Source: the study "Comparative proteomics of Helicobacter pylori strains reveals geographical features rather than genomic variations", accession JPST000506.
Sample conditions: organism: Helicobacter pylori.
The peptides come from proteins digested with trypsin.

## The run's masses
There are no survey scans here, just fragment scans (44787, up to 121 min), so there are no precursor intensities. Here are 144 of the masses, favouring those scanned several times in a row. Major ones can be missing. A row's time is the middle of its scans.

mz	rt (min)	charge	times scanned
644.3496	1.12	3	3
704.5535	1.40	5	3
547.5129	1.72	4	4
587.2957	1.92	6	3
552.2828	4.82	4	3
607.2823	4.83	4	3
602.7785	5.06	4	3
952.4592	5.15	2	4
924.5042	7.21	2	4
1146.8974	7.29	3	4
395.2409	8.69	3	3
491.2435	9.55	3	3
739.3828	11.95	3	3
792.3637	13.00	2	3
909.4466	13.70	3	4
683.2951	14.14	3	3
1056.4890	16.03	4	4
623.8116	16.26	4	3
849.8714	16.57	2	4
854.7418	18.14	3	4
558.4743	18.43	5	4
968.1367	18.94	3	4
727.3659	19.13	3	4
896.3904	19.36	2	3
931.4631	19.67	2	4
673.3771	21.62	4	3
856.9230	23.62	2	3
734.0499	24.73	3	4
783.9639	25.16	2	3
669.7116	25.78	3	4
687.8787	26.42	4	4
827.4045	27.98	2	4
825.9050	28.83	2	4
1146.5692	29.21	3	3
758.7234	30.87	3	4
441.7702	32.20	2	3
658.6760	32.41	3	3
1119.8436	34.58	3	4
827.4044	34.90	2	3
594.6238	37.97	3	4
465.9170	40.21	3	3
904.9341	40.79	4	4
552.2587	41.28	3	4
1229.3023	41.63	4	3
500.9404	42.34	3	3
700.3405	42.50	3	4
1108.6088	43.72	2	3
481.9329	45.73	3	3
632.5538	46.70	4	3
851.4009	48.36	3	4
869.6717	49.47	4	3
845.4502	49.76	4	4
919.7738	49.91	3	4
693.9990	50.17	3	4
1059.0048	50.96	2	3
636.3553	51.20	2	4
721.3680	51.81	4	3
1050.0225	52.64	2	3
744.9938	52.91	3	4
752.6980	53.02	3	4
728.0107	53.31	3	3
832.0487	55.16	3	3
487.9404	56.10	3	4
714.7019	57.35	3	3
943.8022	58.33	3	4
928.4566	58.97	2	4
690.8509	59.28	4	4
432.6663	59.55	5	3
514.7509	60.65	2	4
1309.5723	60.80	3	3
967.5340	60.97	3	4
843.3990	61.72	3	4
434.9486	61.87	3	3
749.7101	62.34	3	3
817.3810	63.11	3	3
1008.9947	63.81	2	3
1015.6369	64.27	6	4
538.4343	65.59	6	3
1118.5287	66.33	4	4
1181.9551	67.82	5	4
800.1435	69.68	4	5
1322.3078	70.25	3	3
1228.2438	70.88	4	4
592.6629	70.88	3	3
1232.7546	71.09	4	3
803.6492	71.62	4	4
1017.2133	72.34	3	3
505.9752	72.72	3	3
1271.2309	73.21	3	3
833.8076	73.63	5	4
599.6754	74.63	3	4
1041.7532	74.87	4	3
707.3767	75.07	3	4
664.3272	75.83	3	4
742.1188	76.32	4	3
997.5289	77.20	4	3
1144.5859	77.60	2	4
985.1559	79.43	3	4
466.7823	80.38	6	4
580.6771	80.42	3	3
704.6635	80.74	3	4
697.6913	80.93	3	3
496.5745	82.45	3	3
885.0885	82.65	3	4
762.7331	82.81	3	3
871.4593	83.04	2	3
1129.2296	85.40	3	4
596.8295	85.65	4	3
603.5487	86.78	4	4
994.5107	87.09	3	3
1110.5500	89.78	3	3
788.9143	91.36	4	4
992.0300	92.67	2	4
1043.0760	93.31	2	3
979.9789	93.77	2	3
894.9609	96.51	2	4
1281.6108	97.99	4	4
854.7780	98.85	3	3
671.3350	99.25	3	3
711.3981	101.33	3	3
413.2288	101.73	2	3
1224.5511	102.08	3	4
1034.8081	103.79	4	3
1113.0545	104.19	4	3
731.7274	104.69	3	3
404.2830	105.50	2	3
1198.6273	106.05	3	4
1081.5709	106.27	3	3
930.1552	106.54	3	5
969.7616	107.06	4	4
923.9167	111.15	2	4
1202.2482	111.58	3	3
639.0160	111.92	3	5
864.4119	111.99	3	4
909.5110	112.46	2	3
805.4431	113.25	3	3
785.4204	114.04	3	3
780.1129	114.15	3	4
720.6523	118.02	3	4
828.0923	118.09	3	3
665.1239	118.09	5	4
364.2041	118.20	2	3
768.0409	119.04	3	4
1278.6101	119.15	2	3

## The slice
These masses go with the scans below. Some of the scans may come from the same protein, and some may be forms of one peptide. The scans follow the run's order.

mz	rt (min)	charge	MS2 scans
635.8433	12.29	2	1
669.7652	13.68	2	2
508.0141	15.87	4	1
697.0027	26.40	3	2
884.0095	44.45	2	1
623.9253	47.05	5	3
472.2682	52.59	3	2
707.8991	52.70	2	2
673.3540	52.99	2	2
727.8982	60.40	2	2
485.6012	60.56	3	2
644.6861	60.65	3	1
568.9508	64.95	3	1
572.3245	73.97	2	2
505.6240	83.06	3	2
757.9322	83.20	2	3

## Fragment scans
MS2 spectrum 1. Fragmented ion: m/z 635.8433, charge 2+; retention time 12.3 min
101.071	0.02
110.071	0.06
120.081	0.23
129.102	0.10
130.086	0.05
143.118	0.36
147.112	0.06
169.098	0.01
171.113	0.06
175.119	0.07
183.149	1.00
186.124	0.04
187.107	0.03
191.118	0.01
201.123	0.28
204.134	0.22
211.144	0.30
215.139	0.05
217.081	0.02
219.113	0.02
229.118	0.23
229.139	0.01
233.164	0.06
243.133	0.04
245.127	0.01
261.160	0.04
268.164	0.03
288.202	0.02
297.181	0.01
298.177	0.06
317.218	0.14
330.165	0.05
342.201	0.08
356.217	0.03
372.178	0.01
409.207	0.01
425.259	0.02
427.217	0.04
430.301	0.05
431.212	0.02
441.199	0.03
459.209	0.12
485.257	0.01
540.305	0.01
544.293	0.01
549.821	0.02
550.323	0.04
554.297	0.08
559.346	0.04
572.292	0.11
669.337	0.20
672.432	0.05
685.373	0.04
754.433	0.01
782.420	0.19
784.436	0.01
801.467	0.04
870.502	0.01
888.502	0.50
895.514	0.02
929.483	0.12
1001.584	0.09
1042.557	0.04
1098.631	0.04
Assigned peaks:
y(1) +R 175.119
y(3) +IH 425.259
y(4) +E 554.297
y(5) +D 669.337
y(6) +I 782.420
y(7) +F 929.483
y(8) +L 1042.557
b(2) +DI 229.118
b(3) +L 342.201
a(2) 201.123
Imm-H 110.071
Imm-F 120.081
Ranked matches:
1. DILFIDEIHR: 98%
From: Holliday junction branch migration complex subunit RuvB (ruvB, O25699)
Probably mixed in: GIPISELEIIGK, charge 2, m/z 634.88; its peaks: y(1) 147.112, b(2) 171.113, y(2) 204.134, b(3) 268.164, y(3) 317.218, y(4) 430.301, y(5) 559.346, y(6) 672.432, y(7) 801.467, y(8) 888.502, y(9) 1001.584

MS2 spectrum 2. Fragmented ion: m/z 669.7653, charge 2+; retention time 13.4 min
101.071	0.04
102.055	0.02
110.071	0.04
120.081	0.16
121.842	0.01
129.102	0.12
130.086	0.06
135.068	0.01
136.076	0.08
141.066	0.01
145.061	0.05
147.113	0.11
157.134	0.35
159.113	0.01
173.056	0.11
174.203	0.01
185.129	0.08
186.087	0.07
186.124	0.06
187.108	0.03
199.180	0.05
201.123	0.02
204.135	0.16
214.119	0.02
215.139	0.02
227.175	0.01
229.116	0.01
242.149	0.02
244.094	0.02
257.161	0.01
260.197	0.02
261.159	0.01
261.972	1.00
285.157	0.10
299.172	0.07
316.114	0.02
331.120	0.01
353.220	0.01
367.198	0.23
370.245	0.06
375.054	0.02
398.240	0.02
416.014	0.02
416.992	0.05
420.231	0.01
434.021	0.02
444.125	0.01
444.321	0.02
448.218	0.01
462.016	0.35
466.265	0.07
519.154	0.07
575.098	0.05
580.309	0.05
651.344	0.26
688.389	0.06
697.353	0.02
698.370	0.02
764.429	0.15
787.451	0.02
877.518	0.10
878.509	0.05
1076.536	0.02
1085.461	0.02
Assigned peaks: -
Ranked matches: no reliable match

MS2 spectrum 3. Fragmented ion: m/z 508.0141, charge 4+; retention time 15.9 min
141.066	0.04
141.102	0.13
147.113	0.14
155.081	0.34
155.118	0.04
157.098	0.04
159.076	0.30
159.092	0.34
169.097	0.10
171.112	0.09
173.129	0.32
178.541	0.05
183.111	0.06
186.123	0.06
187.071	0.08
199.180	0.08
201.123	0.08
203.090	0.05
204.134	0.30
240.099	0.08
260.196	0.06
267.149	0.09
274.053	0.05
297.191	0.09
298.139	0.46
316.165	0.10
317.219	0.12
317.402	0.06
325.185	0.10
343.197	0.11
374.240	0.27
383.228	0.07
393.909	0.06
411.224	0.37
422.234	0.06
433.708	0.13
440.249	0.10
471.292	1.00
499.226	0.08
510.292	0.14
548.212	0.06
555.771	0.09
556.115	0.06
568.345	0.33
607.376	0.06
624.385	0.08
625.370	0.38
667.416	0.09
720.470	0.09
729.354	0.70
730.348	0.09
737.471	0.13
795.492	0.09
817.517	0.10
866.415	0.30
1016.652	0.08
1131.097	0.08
Assigned peaks:
y(1) +K 147.113
y(2) +G 204.134
y(3) +L 317.219
y(4) +G 374.240
y(5) +P 471.292
y(6) +P 568.345
y(7) +G 625.370
b(6) 729.354
b(7) +H 866.415
b(7)(2+) 433.708
b(8)(2+) +M 499.226
b(9)(2+) +L 555.771
y(2)-H2O 186.123
int(GP) 155.081
int(GL) 171.112
int(SL-CO) 173.129
int(SL-H2O) 183.111
int(SL) 201.123
int(PGLG) 325.185
Ranked matches:
1. RQESLDHMLFFGPPGLGK: 99%
From: Holliday junction branch migration complex subunit RuvB (ruvB, O25699)

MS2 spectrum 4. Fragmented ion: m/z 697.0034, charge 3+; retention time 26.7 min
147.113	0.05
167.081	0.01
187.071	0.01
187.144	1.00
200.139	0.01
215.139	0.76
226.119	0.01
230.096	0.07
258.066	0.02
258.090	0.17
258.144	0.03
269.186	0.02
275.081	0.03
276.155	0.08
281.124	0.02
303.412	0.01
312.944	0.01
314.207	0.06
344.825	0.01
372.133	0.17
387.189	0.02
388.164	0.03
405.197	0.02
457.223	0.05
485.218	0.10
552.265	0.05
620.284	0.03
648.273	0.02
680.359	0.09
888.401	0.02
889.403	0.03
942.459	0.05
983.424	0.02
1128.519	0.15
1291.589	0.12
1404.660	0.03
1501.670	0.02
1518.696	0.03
Assigned peaks:
y(1) +K 147.113
y(2) +E 276.155
y(3) +E 405.197
y(4) +F 552.265
y(5) +K 680.359
y(7) +FD 942.459
y(9) +GE 1128.519
y(10) +Y 1291.589
y(11) +L 1404.660
y(12) +N 1518.696
y(14)(2+) +PC[+57.0215] 888.401
b(2) +TL 215.139
b(3) +V 314.207
y(2)-H2O 258.144
y(3)-H2O 387.189
y(12)-NH3 1501.670
a(2) 187.144
int(GE) 187.071
int(PC[+57.0215]-CO) 230.096
int(PC[+57.0215]) 258.090
int(C[+57.0215]N) 275.081
int(PC[+57.0215]N) 372.133
int(C[+57.0215]NL) 388.164
int(PC[+57.0215]NL) 485.218
Ranked matches:
1. TLVPC[+57.0215]NLYGEFDKFEEK: 99%
From: GDP-L-fucose synthase (fcl, A0AB36KGJ4)

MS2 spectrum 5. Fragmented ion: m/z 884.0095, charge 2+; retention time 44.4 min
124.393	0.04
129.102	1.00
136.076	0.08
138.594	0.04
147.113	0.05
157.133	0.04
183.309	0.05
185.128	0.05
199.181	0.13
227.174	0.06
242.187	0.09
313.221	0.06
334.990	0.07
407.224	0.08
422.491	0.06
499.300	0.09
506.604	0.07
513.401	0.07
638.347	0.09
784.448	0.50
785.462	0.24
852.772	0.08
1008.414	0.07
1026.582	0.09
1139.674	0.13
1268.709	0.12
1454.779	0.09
Assigned peaks:
y(1) +K 147.113
y(7) 784.448
y(9) +EI 1026.582
y(10) +L 1139.674
y(11) +E 1268.709
y(12) +W 1454.779
b(2) +AL 185.128
b(3) +K 313.221
b(4) +W 499.300
y(1)-H2O 129.102
y(2)-H2O 242.187
a(2) 157.133
int(PLEQGI) 638.347
Ranked matches:
1. ALKWELEIPLEQGIK: 99%
From: GDP-L-fucose synthase (fcl, A0AB36KGJ4)

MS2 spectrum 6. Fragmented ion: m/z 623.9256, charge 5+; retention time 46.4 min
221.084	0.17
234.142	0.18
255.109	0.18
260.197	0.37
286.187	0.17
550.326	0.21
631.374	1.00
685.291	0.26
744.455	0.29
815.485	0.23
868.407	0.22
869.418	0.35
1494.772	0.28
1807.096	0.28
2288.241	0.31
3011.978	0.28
Assigned peaks:
y(2) +LK 260.197
y(6) 631.374
y(7) +L 744.455
y(8) +A 815.485
Ranked matches:
1. SNEHDTHVAYISHLPHVLSYALANSVLK: 60%
2. other: 40%
From: prephenate dehydrogenase (B0X41_07195, A0AB36KB77), if the peptide is right

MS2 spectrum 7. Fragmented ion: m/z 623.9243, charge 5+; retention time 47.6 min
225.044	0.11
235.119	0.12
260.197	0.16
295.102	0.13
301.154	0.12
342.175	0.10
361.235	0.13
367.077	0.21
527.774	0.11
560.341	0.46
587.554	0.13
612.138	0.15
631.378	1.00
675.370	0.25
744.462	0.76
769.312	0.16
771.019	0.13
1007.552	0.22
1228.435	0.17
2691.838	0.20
Assigned peaks:
y(2) +LK 260.197
y(5) +NSV 560.341
y(6) +A 631.378
y(7) +L 744.462
int(PH) 235.119
Ranked matches:
1. SNEHDTHVAYISHLPHVLSYALANSVLK: 60%
2. other: 40%
From: prephenate dehydrogenase (B0X41_07195, A0AB36KB77), if the peptide is right

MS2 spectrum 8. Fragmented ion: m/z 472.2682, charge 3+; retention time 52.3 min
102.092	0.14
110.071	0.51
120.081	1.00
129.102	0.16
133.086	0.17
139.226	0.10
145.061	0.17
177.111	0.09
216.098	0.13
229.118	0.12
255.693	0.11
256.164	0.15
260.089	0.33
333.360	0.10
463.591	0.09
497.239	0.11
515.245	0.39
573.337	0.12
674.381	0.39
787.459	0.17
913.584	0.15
Assigned peaks:
y(5) 573.337
y(6) +T 674.381
y(7) +L 787.459
b(2) +SG 145.061
b(3) +D 260.089
b(6) +LAA 515.245
y(1)-H2O 129.102
b(6)-H2O 497.239
int(LAA) 256.164
Ranked matches:
1. SGDLAAILTNLQAK: 90%
From: Holliday junction branch migration complex subunit RuvB (ruvB, O25699)

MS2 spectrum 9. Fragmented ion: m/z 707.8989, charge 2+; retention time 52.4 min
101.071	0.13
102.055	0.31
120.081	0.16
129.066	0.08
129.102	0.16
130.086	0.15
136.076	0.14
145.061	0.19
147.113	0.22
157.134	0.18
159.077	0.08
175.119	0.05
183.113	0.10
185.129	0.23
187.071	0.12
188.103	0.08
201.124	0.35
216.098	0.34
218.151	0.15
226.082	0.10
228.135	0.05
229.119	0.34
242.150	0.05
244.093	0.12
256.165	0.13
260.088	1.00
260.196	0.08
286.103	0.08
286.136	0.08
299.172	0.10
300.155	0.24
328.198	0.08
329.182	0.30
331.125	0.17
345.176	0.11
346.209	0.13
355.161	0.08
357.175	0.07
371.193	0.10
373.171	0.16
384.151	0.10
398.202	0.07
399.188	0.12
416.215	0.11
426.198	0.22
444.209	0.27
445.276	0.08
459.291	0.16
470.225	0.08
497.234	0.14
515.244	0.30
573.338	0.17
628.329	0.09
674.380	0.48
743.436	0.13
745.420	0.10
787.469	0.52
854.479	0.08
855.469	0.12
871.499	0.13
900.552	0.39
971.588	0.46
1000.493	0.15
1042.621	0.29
The same neutral mass as scan 8, at another charge and at about the same time. Recurring here: scan 8's b(2), b(3), b(6), y(5), y(6) and y(7).
Assigned peaks:
y(1) +K 147.113
y(2) +A 218.151
y(3) +Q 346.209
y(4) +L 459.291
y(5) +N 573.338
y(6) +T 674.380
y(7) +L 787.469
y(8) +I 900.552
y(9) +A 971.588
y(10) +A 1042.621
b(2) +SG 145.061
b(3) +D 260.088
b(4) +L 373.171
b(5) +A 444.209
b(6) +A 515.244
b(7) +I 628.329
y(1)-H2O 129.102
y(1)-NH3 130.086
y(2)-NH3 201.124
y(3)-H2O 328.198
y(3)-NH3 329.182
b(4)-H2O 355.161
b(5)-H2O 426.198
b(6)-H2O 497.234
a(4) 345.176
a(5) 416.215
int(LA-CO) 157.134
int(LA) 185.129
int(TN-CO) 188.103
int(TN) 216.098
int(NL) 228.135
int(DL) 229.119
int(LQ) 242.150
int(LAA) 256.165
int(DLA) 300.155
int(GDLA) 357.175
int(DLAA) 371.193
Imm-Q 101.071
Ranked matches:
1. SGDLAAILTNLQAK: 99%
From: Holliday junction branch migration complex subunit RuvB (ruvB, O25699)

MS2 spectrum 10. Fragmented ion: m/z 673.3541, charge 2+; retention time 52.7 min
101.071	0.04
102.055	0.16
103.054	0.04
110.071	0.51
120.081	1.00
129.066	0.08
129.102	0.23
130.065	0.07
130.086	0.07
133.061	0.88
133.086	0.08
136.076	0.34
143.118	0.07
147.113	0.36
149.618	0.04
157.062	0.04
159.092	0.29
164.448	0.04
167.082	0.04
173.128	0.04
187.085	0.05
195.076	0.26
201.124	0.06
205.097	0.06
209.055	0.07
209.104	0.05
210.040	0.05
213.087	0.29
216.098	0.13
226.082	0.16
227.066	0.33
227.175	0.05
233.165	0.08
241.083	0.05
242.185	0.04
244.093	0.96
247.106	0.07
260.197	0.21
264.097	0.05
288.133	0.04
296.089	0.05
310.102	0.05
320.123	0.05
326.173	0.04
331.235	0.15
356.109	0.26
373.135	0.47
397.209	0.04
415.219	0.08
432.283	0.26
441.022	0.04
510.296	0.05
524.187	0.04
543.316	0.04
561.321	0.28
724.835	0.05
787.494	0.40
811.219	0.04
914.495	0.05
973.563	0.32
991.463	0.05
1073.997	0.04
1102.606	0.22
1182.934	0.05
Assigned peaks:
y(1) +K 147.113
y(2) +L 260.197
y(3) +A 331.235
y(4) +T 432.283
y(5) +E 561.321
y(7) +LL 787.494
y(8) +W 973.563
y(9) +E 1102.606
b(2) +DQ 244.093
b(3) +E 373.135
y(1)-H2O 129.102
y(1)-NH3 130.086
y(2)-H2O 242.185
y(5)-H2O 543.316
b(2)-H2O 226.082
b(2)-NH3 227.066
b(3)-NH3 356.109
a(2) 216.098
int(LL) 227.175
int(LETA) 415.219
Imm-Q 101.071
Imm-E 102.055
Imm-W 159.092
Ranked matches:
1. DQEWLLETALK: 99%
From: NADH-ubiquinone oxidoreductase subunit F (HPATCC43504_00530, A0AAD1DA93)

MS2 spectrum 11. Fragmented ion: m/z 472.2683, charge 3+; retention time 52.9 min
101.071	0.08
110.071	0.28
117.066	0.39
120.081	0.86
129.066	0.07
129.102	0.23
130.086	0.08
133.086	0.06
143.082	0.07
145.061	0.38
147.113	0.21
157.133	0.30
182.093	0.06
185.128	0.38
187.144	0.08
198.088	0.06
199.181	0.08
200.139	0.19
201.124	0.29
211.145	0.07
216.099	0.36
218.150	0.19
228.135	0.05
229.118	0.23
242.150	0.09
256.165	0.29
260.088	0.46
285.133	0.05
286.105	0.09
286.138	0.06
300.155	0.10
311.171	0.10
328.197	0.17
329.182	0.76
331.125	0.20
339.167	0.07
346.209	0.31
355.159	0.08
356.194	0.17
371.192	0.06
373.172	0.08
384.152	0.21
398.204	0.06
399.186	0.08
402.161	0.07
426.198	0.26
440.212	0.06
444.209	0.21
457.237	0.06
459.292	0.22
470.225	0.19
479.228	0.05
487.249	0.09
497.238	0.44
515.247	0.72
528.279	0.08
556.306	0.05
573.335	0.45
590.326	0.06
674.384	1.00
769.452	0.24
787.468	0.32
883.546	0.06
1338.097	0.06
Same neutral mass as scan 9, in a different charge state and at about the same time. Recurring here: that scan's b(6), y(1), y(2), y(3), y(4), y(5), y(6) and y(7).
Assigned peaks:
y(1) +K 147.113
y(2) +A 218.150
y(3) +Q 346.209
y(4) +L 459.292
y(5) +N 573.335
y(6) +T 674.384
y(7) +L 787.468
b(2) +SG 145.061
b(3) +D 260.088
b(4) +L 373.172
b(5) +A 444.209
b(6) +A 515.247
y(1)-H2O 129.102
y(1)-NH3 130.086
y(2)-H2O 200.139
y(2)-NH3 201.124
y(3)-H2O 328.197
y(3)-NH3 329.182
y(5)-NH3 556.306
y(7)-H2O 769.452
b(4)-H2O 355.159
b(5)-H2O 426.198
b(6)-H2O 497.238
a(2) 117.066
a(6) 487.249
int(AA) 143.082
int(LA-CO) 157.133
int(LA) 185.128
int(TN-H2O) 198.088
int(TN) 216.099
int(NL) 228.135
int(DL) 229.118
int(LQ) 242.150
int(LAA) 256.165
int(GDL) 286.138
int(DLA) 300.155
int(NLQ) 356.194
int(DLAA) 371.192
int(TNLQ) 457.237
Imm-Q 101.071
Ranked matches:
1. SGDLAAILTNLQAK: 99%
From: Holliday junction branch migration complex subunit RuvB (ruvB, O25699)

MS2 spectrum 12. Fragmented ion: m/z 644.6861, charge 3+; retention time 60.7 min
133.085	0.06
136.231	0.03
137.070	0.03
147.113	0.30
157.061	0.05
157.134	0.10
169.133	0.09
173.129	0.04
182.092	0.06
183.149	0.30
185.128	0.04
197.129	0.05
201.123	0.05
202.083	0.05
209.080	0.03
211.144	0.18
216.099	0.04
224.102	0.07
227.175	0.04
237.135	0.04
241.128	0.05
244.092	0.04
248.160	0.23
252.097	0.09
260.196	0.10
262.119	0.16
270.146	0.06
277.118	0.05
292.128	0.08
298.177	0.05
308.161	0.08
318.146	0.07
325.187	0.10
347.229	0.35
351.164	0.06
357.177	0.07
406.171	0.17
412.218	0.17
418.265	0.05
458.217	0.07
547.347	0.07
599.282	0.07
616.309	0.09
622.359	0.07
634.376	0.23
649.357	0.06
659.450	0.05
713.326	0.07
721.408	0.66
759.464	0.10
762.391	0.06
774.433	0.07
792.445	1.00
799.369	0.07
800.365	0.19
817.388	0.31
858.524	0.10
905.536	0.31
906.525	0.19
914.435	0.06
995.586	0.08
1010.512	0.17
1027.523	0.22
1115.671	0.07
Assigned peaks:
y(1) +K 147.113
y(2) +L 260.196
y(3) +S 347.229
y(5) +SL 547.347
y(6) +S 634.376
y(7) +S 721.408
y(8) +A 792.445
y(9) +I 905.536
y(11) +PL 1115.671
b(3) +SGF 292.128
b(4) +N 406.171
b(6) +PL 616.309
b(8) +NS 817.388
b(9) +P 914.435
b(10) +L 1027.523
y(8)-H2O 774.433
b(6)-NH3 599.282
b(7)-NH3 713.326
b(8)-H2O 799.369
b(8)-NH3 800.365
int(IA-CO) 157.134
int(SL-CO) 173.129
int(PL-CO) 183.149
int(IA) 185.128
int(SL) 201.123
int(NS) 202.083
int(PL) 211.144
int(LI) 227.175
int(FN) 262.119
int(SPL) 298.177
int(NPL) 325.187
int(PLNS) 412.218
int(PLNSPL) 622.359
Ranked matches:
1. SGFNPLNSPLIASSSLSLK: 65%
2. SGFNPLNSPLIASSSISLK: 30%
I/L variants: identical fragment masses.
From: NADH-ubiquinone oxidoreductase subunit F (HPATCC43504_00530, A0AAD1DA93)

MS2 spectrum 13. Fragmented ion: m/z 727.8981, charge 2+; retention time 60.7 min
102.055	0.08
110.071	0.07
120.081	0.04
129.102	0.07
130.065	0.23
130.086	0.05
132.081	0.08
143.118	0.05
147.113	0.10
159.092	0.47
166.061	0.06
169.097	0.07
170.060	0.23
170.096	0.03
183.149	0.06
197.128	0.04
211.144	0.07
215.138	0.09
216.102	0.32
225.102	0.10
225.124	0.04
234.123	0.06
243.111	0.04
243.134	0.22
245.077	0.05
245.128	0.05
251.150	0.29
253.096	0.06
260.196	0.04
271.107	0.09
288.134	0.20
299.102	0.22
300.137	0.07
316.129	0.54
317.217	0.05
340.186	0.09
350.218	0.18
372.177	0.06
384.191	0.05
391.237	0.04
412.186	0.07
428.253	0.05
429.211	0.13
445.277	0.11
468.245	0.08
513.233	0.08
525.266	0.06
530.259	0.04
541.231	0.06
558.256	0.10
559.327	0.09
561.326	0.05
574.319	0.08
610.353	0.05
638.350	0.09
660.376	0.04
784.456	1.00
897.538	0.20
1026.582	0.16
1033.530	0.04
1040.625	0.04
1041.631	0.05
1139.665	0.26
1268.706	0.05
Compared with scan 5, this peptide measures about 312.22 Da lighter. Shared peaks include scan 5's y(1), y(7), y(9), y(10) and y(11).
Assigned peaks:
y(1) +K 147.113
y(2) +I 260.196
y(3) +G 317.217
y(4) +Q 445.277
y(5) +E 574.319
y(7) +PL 784.456
y(8) +I 897.538
y(9) +E 1026.582
y(10) +L 1139.665
y(11) +E 1268.706
b(2) +WE 316.129
b(3) +L 429.211
b(4) +E 558.256
y(1)-H2O 129.102
y(1)-NH3 130.086
y(4)-NH3 428.253
y(10)-H2O(2+) 561.326
a(2) 288.134
a(4) 530.259
int(IP-CO) 183.149
int(IP) 211.144
int(EL-CO) 215.138
int(EL-H2O) 225.124
int(EL) 243.134
int(EIP) 340.186
int(ELE) 372.177
int(PLEQ) 468.245
int(PLEQG) 525.266
int(PLEQGI) 638.350
Imm-E 102.055
Imm-W 159.092
Ranked matches:
1. WELEIPLEQGIK: 99%
From: GDP-L-fucose synthase (fcl, A0AB36KGJ4)

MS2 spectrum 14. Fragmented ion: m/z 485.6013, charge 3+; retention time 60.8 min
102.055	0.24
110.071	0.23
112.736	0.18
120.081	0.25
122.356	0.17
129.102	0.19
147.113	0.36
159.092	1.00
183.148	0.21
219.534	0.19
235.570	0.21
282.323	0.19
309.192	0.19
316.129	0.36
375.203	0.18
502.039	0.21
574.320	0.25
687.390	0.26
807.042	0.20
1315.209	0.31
The same neutral mass as scan 13, in a different charge state and at about the same time. Recurring here: scan 13's b(2), y(1) and y(5).
Assigned peaks:
y(1) +K 147.113
y(5) 574.320
y(6) +L 687.390
b(2) +WE 316.129
y(1)-H2O 129.102
Imm-E 102.055
Imm-W 159.092
Ranked matches:
1. WELEIPLEQGIK: 90%
From: GDP-L-fucose synthase (fcl, A0AB36KGJ4)

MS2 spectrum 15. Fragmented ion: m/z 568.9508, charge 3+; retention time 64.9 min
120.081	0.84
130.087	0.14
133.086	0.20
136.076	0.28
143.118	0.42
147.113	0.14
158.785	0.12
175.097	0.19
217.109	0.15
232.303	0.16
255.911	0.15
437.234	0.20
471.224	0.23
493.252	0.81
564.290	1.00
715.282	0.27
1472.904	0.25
Assigned peaks:
y(5) 493.252
y(6) +A 564.290
b(6) 715.282
int(PEMI) 471.224
Imm-F 120.081
Ranked matches:
1. QNDPEMILSLAGGGFR: 60%
2. other: 40%
From: prephenate dehydrogenase (B0X41_07195, A0AB36KB77), if the peptide is right

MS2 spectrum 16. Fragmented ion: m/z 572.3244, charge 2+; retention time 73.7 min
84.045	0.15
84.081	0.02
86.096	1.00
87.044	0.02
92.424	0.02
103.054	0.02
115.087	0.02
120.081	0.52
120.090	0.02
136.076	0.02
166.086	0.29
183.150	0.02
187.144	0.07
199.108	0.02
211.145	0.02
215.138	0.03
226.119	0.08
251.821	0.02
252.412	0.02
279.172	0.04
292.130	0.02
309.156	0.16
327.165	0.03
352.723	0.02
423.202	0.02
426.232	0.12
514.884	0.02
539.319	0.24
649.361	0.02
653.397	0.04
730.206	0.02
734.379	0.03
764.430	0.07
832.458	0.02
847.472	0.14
Assigned peaks:
y(1) +F 166.086
y(2) +L 279.172
y(7) 832.458
b(2) +IP 211.145
b(5) +TLN 539.319
b(7) +PQ 764.430
b(8)-H2O 847.472
a(2) 183.150
int(TL-CO) 187.144
int(PT) 199.108
int(TL) 215.138
int(PQ) 226.119
int(PQT-H2O) 309.156
int(PQT) 327.165
int(PTLN) 426.232
Imm-Q-NH3 84.045
Imm-L/I 86.096
Imm-F 120.081
Ranked matches:
1. IPTLNPQTLF: 98%
From: Holliday junction branch migration complex subunit RuvB (ruvB, O25699)

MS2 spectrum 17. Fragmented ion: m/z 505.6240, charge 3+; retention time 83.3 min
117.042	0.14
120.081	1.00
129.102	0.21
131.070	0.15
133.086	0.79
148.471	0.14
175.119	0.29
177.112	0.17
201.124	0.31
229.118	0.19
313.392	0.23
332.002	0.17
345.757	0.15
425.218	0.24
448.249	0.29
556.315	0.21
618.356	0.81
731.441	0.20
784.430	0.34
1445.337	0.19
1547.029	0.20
Assigned peaks:
y(1) +R 175.119
y(4) +ATT 448.249
y(6) +IG 618.356
y(7) +L 731.441
b(2) +ID 229.118
b(7) 784.430
a(2) 201.124
int(PPFTL) 556.315
Imm-F 120.081
Ranked matches:
1. IDLPPFTLIGATTR: 90%
From: Holliday junction branch migration complex subunit RuvB (ruvB, O25699)

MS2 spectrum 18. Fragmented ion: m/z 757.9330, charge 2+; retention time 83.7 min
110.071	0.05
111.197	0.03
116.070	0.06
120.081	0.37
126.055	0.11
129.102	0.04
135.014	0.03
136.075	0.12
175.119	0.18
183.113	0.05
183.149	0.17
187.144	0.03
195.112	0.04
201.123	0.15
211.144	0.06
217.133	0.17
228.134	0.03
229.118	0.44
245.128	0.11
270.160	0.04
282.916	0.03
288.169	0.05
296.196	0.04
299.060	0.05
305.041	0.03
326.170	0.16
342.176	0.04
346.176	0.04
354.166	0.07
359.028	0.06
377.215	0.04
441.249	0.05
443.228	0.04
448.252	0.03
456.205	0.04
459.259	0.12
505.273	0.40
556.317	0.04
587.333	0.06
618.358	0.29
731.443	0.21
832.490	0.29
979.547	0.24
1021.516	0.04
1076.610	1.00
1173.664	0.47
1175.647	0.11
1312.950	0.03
The same neutral mass as scan 17, in a different charge state and at about the same time. The peaks in common include that scan's b(2), y(1), y(4), y(6) and y(7).
Assigned peaks:
y(1) +R 175.119
y(3) +TT 377.215
y(4) +A 448.252
y(5) +G 505.273
y(6) +I 618.358
y(7) +L 731.443
y(8) +T 832.490
y(10) +PF 1076.610
y(11) +P 1173.664
y(11)(2+) 587.333
b(2) +ID 229.118
a(2) 201.123
int(LP-CO) 183.149
int(PP) 195.112
int(LP) 211.144
int(PF-CO) 217.133
int(PF) 245.128
int(DLP) 326.170
int(PFT) 346.176
int(PPFT) 443.228
int(PFTL) 459.259
int(PPFTL) 556.317
Imm-F 120.081
Ranked matches:
1. IDLPPFTLIGATTR: 99%
From: Holliday junction branch migration complex subunit RuvB (ruvB, O25699)

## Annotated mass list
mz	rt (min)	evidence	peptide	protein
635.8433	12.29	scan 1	DILFIDEIHR	ruvB
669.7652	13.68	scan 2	unknown	-
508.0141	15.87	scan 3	RQESLDHMLFFGPPGLGK	ruvB
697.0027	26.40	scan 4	TLVPC[+57.0215]NLYGEFDKFEEK	fcl
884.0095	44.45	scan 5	ALKWELEIPLEQGIK	fcl
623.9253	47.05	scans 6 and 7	SNEHDTHVAYISHLPHVLSYALANSVLK (uncertain)	prephenate dehydrogenase (A0AB36KB77), if the peptide is right
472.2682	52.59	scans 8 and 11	SGDLAAILTNLQAK	ruvB
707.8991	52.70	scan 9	SGDLAAILTNLQAK	ruvB
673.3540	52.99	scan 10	DQEWLLETALK	NADH-ubiquinone oxidoreductase subunit F (A0AAD1DA93)
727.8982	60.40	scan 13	WELEIPLEQGIK	fcl
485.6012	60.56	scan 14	WELEIPLEQGIK	fcl
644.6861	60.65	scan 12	SGFNPLNSPLIASSSLSLK (I or L uncertain)	NADH-ubiquinone oxidoreductase subunit F (A0AAD1DA93)
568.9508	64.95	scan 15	QNDPEMILSLAGGGFR (uncertain)	prephenate dehydrogenase (A0AB36KB77), if the peptide is right
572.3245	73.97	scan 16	IPTLNPQTLF	ruvB
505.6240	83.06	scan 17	IDLPPFTLIGATTR	ruvB
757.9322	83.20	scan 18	IDLPPFTLIGATTR	ruvB

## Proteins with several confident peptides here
- Scans 1, 3, 8, 9, 11, 16, 17 and 18: 5 peptides of Holliday junction branch migration complex subunit RuvB (ruvB, O25699). These scans cover residues 49-66, 92-115, 148-161 and 327-336 of its 336 residues.
- Scans 4, 5, 13 and 14: 3 peptides of GDP-L-fucose synthase (fcl, A0AB36KGJ4). These scans cover residues 160-176 and 284-298 of its 312 residues.
- Scans 10 and 12: 2 peptides of NADH-ubiquinone oxidoreductase subunit F (HPATCC43504_00530, A0AAD1DA93). These scans cover residues 4-22 and 215-225 of its 330 residues.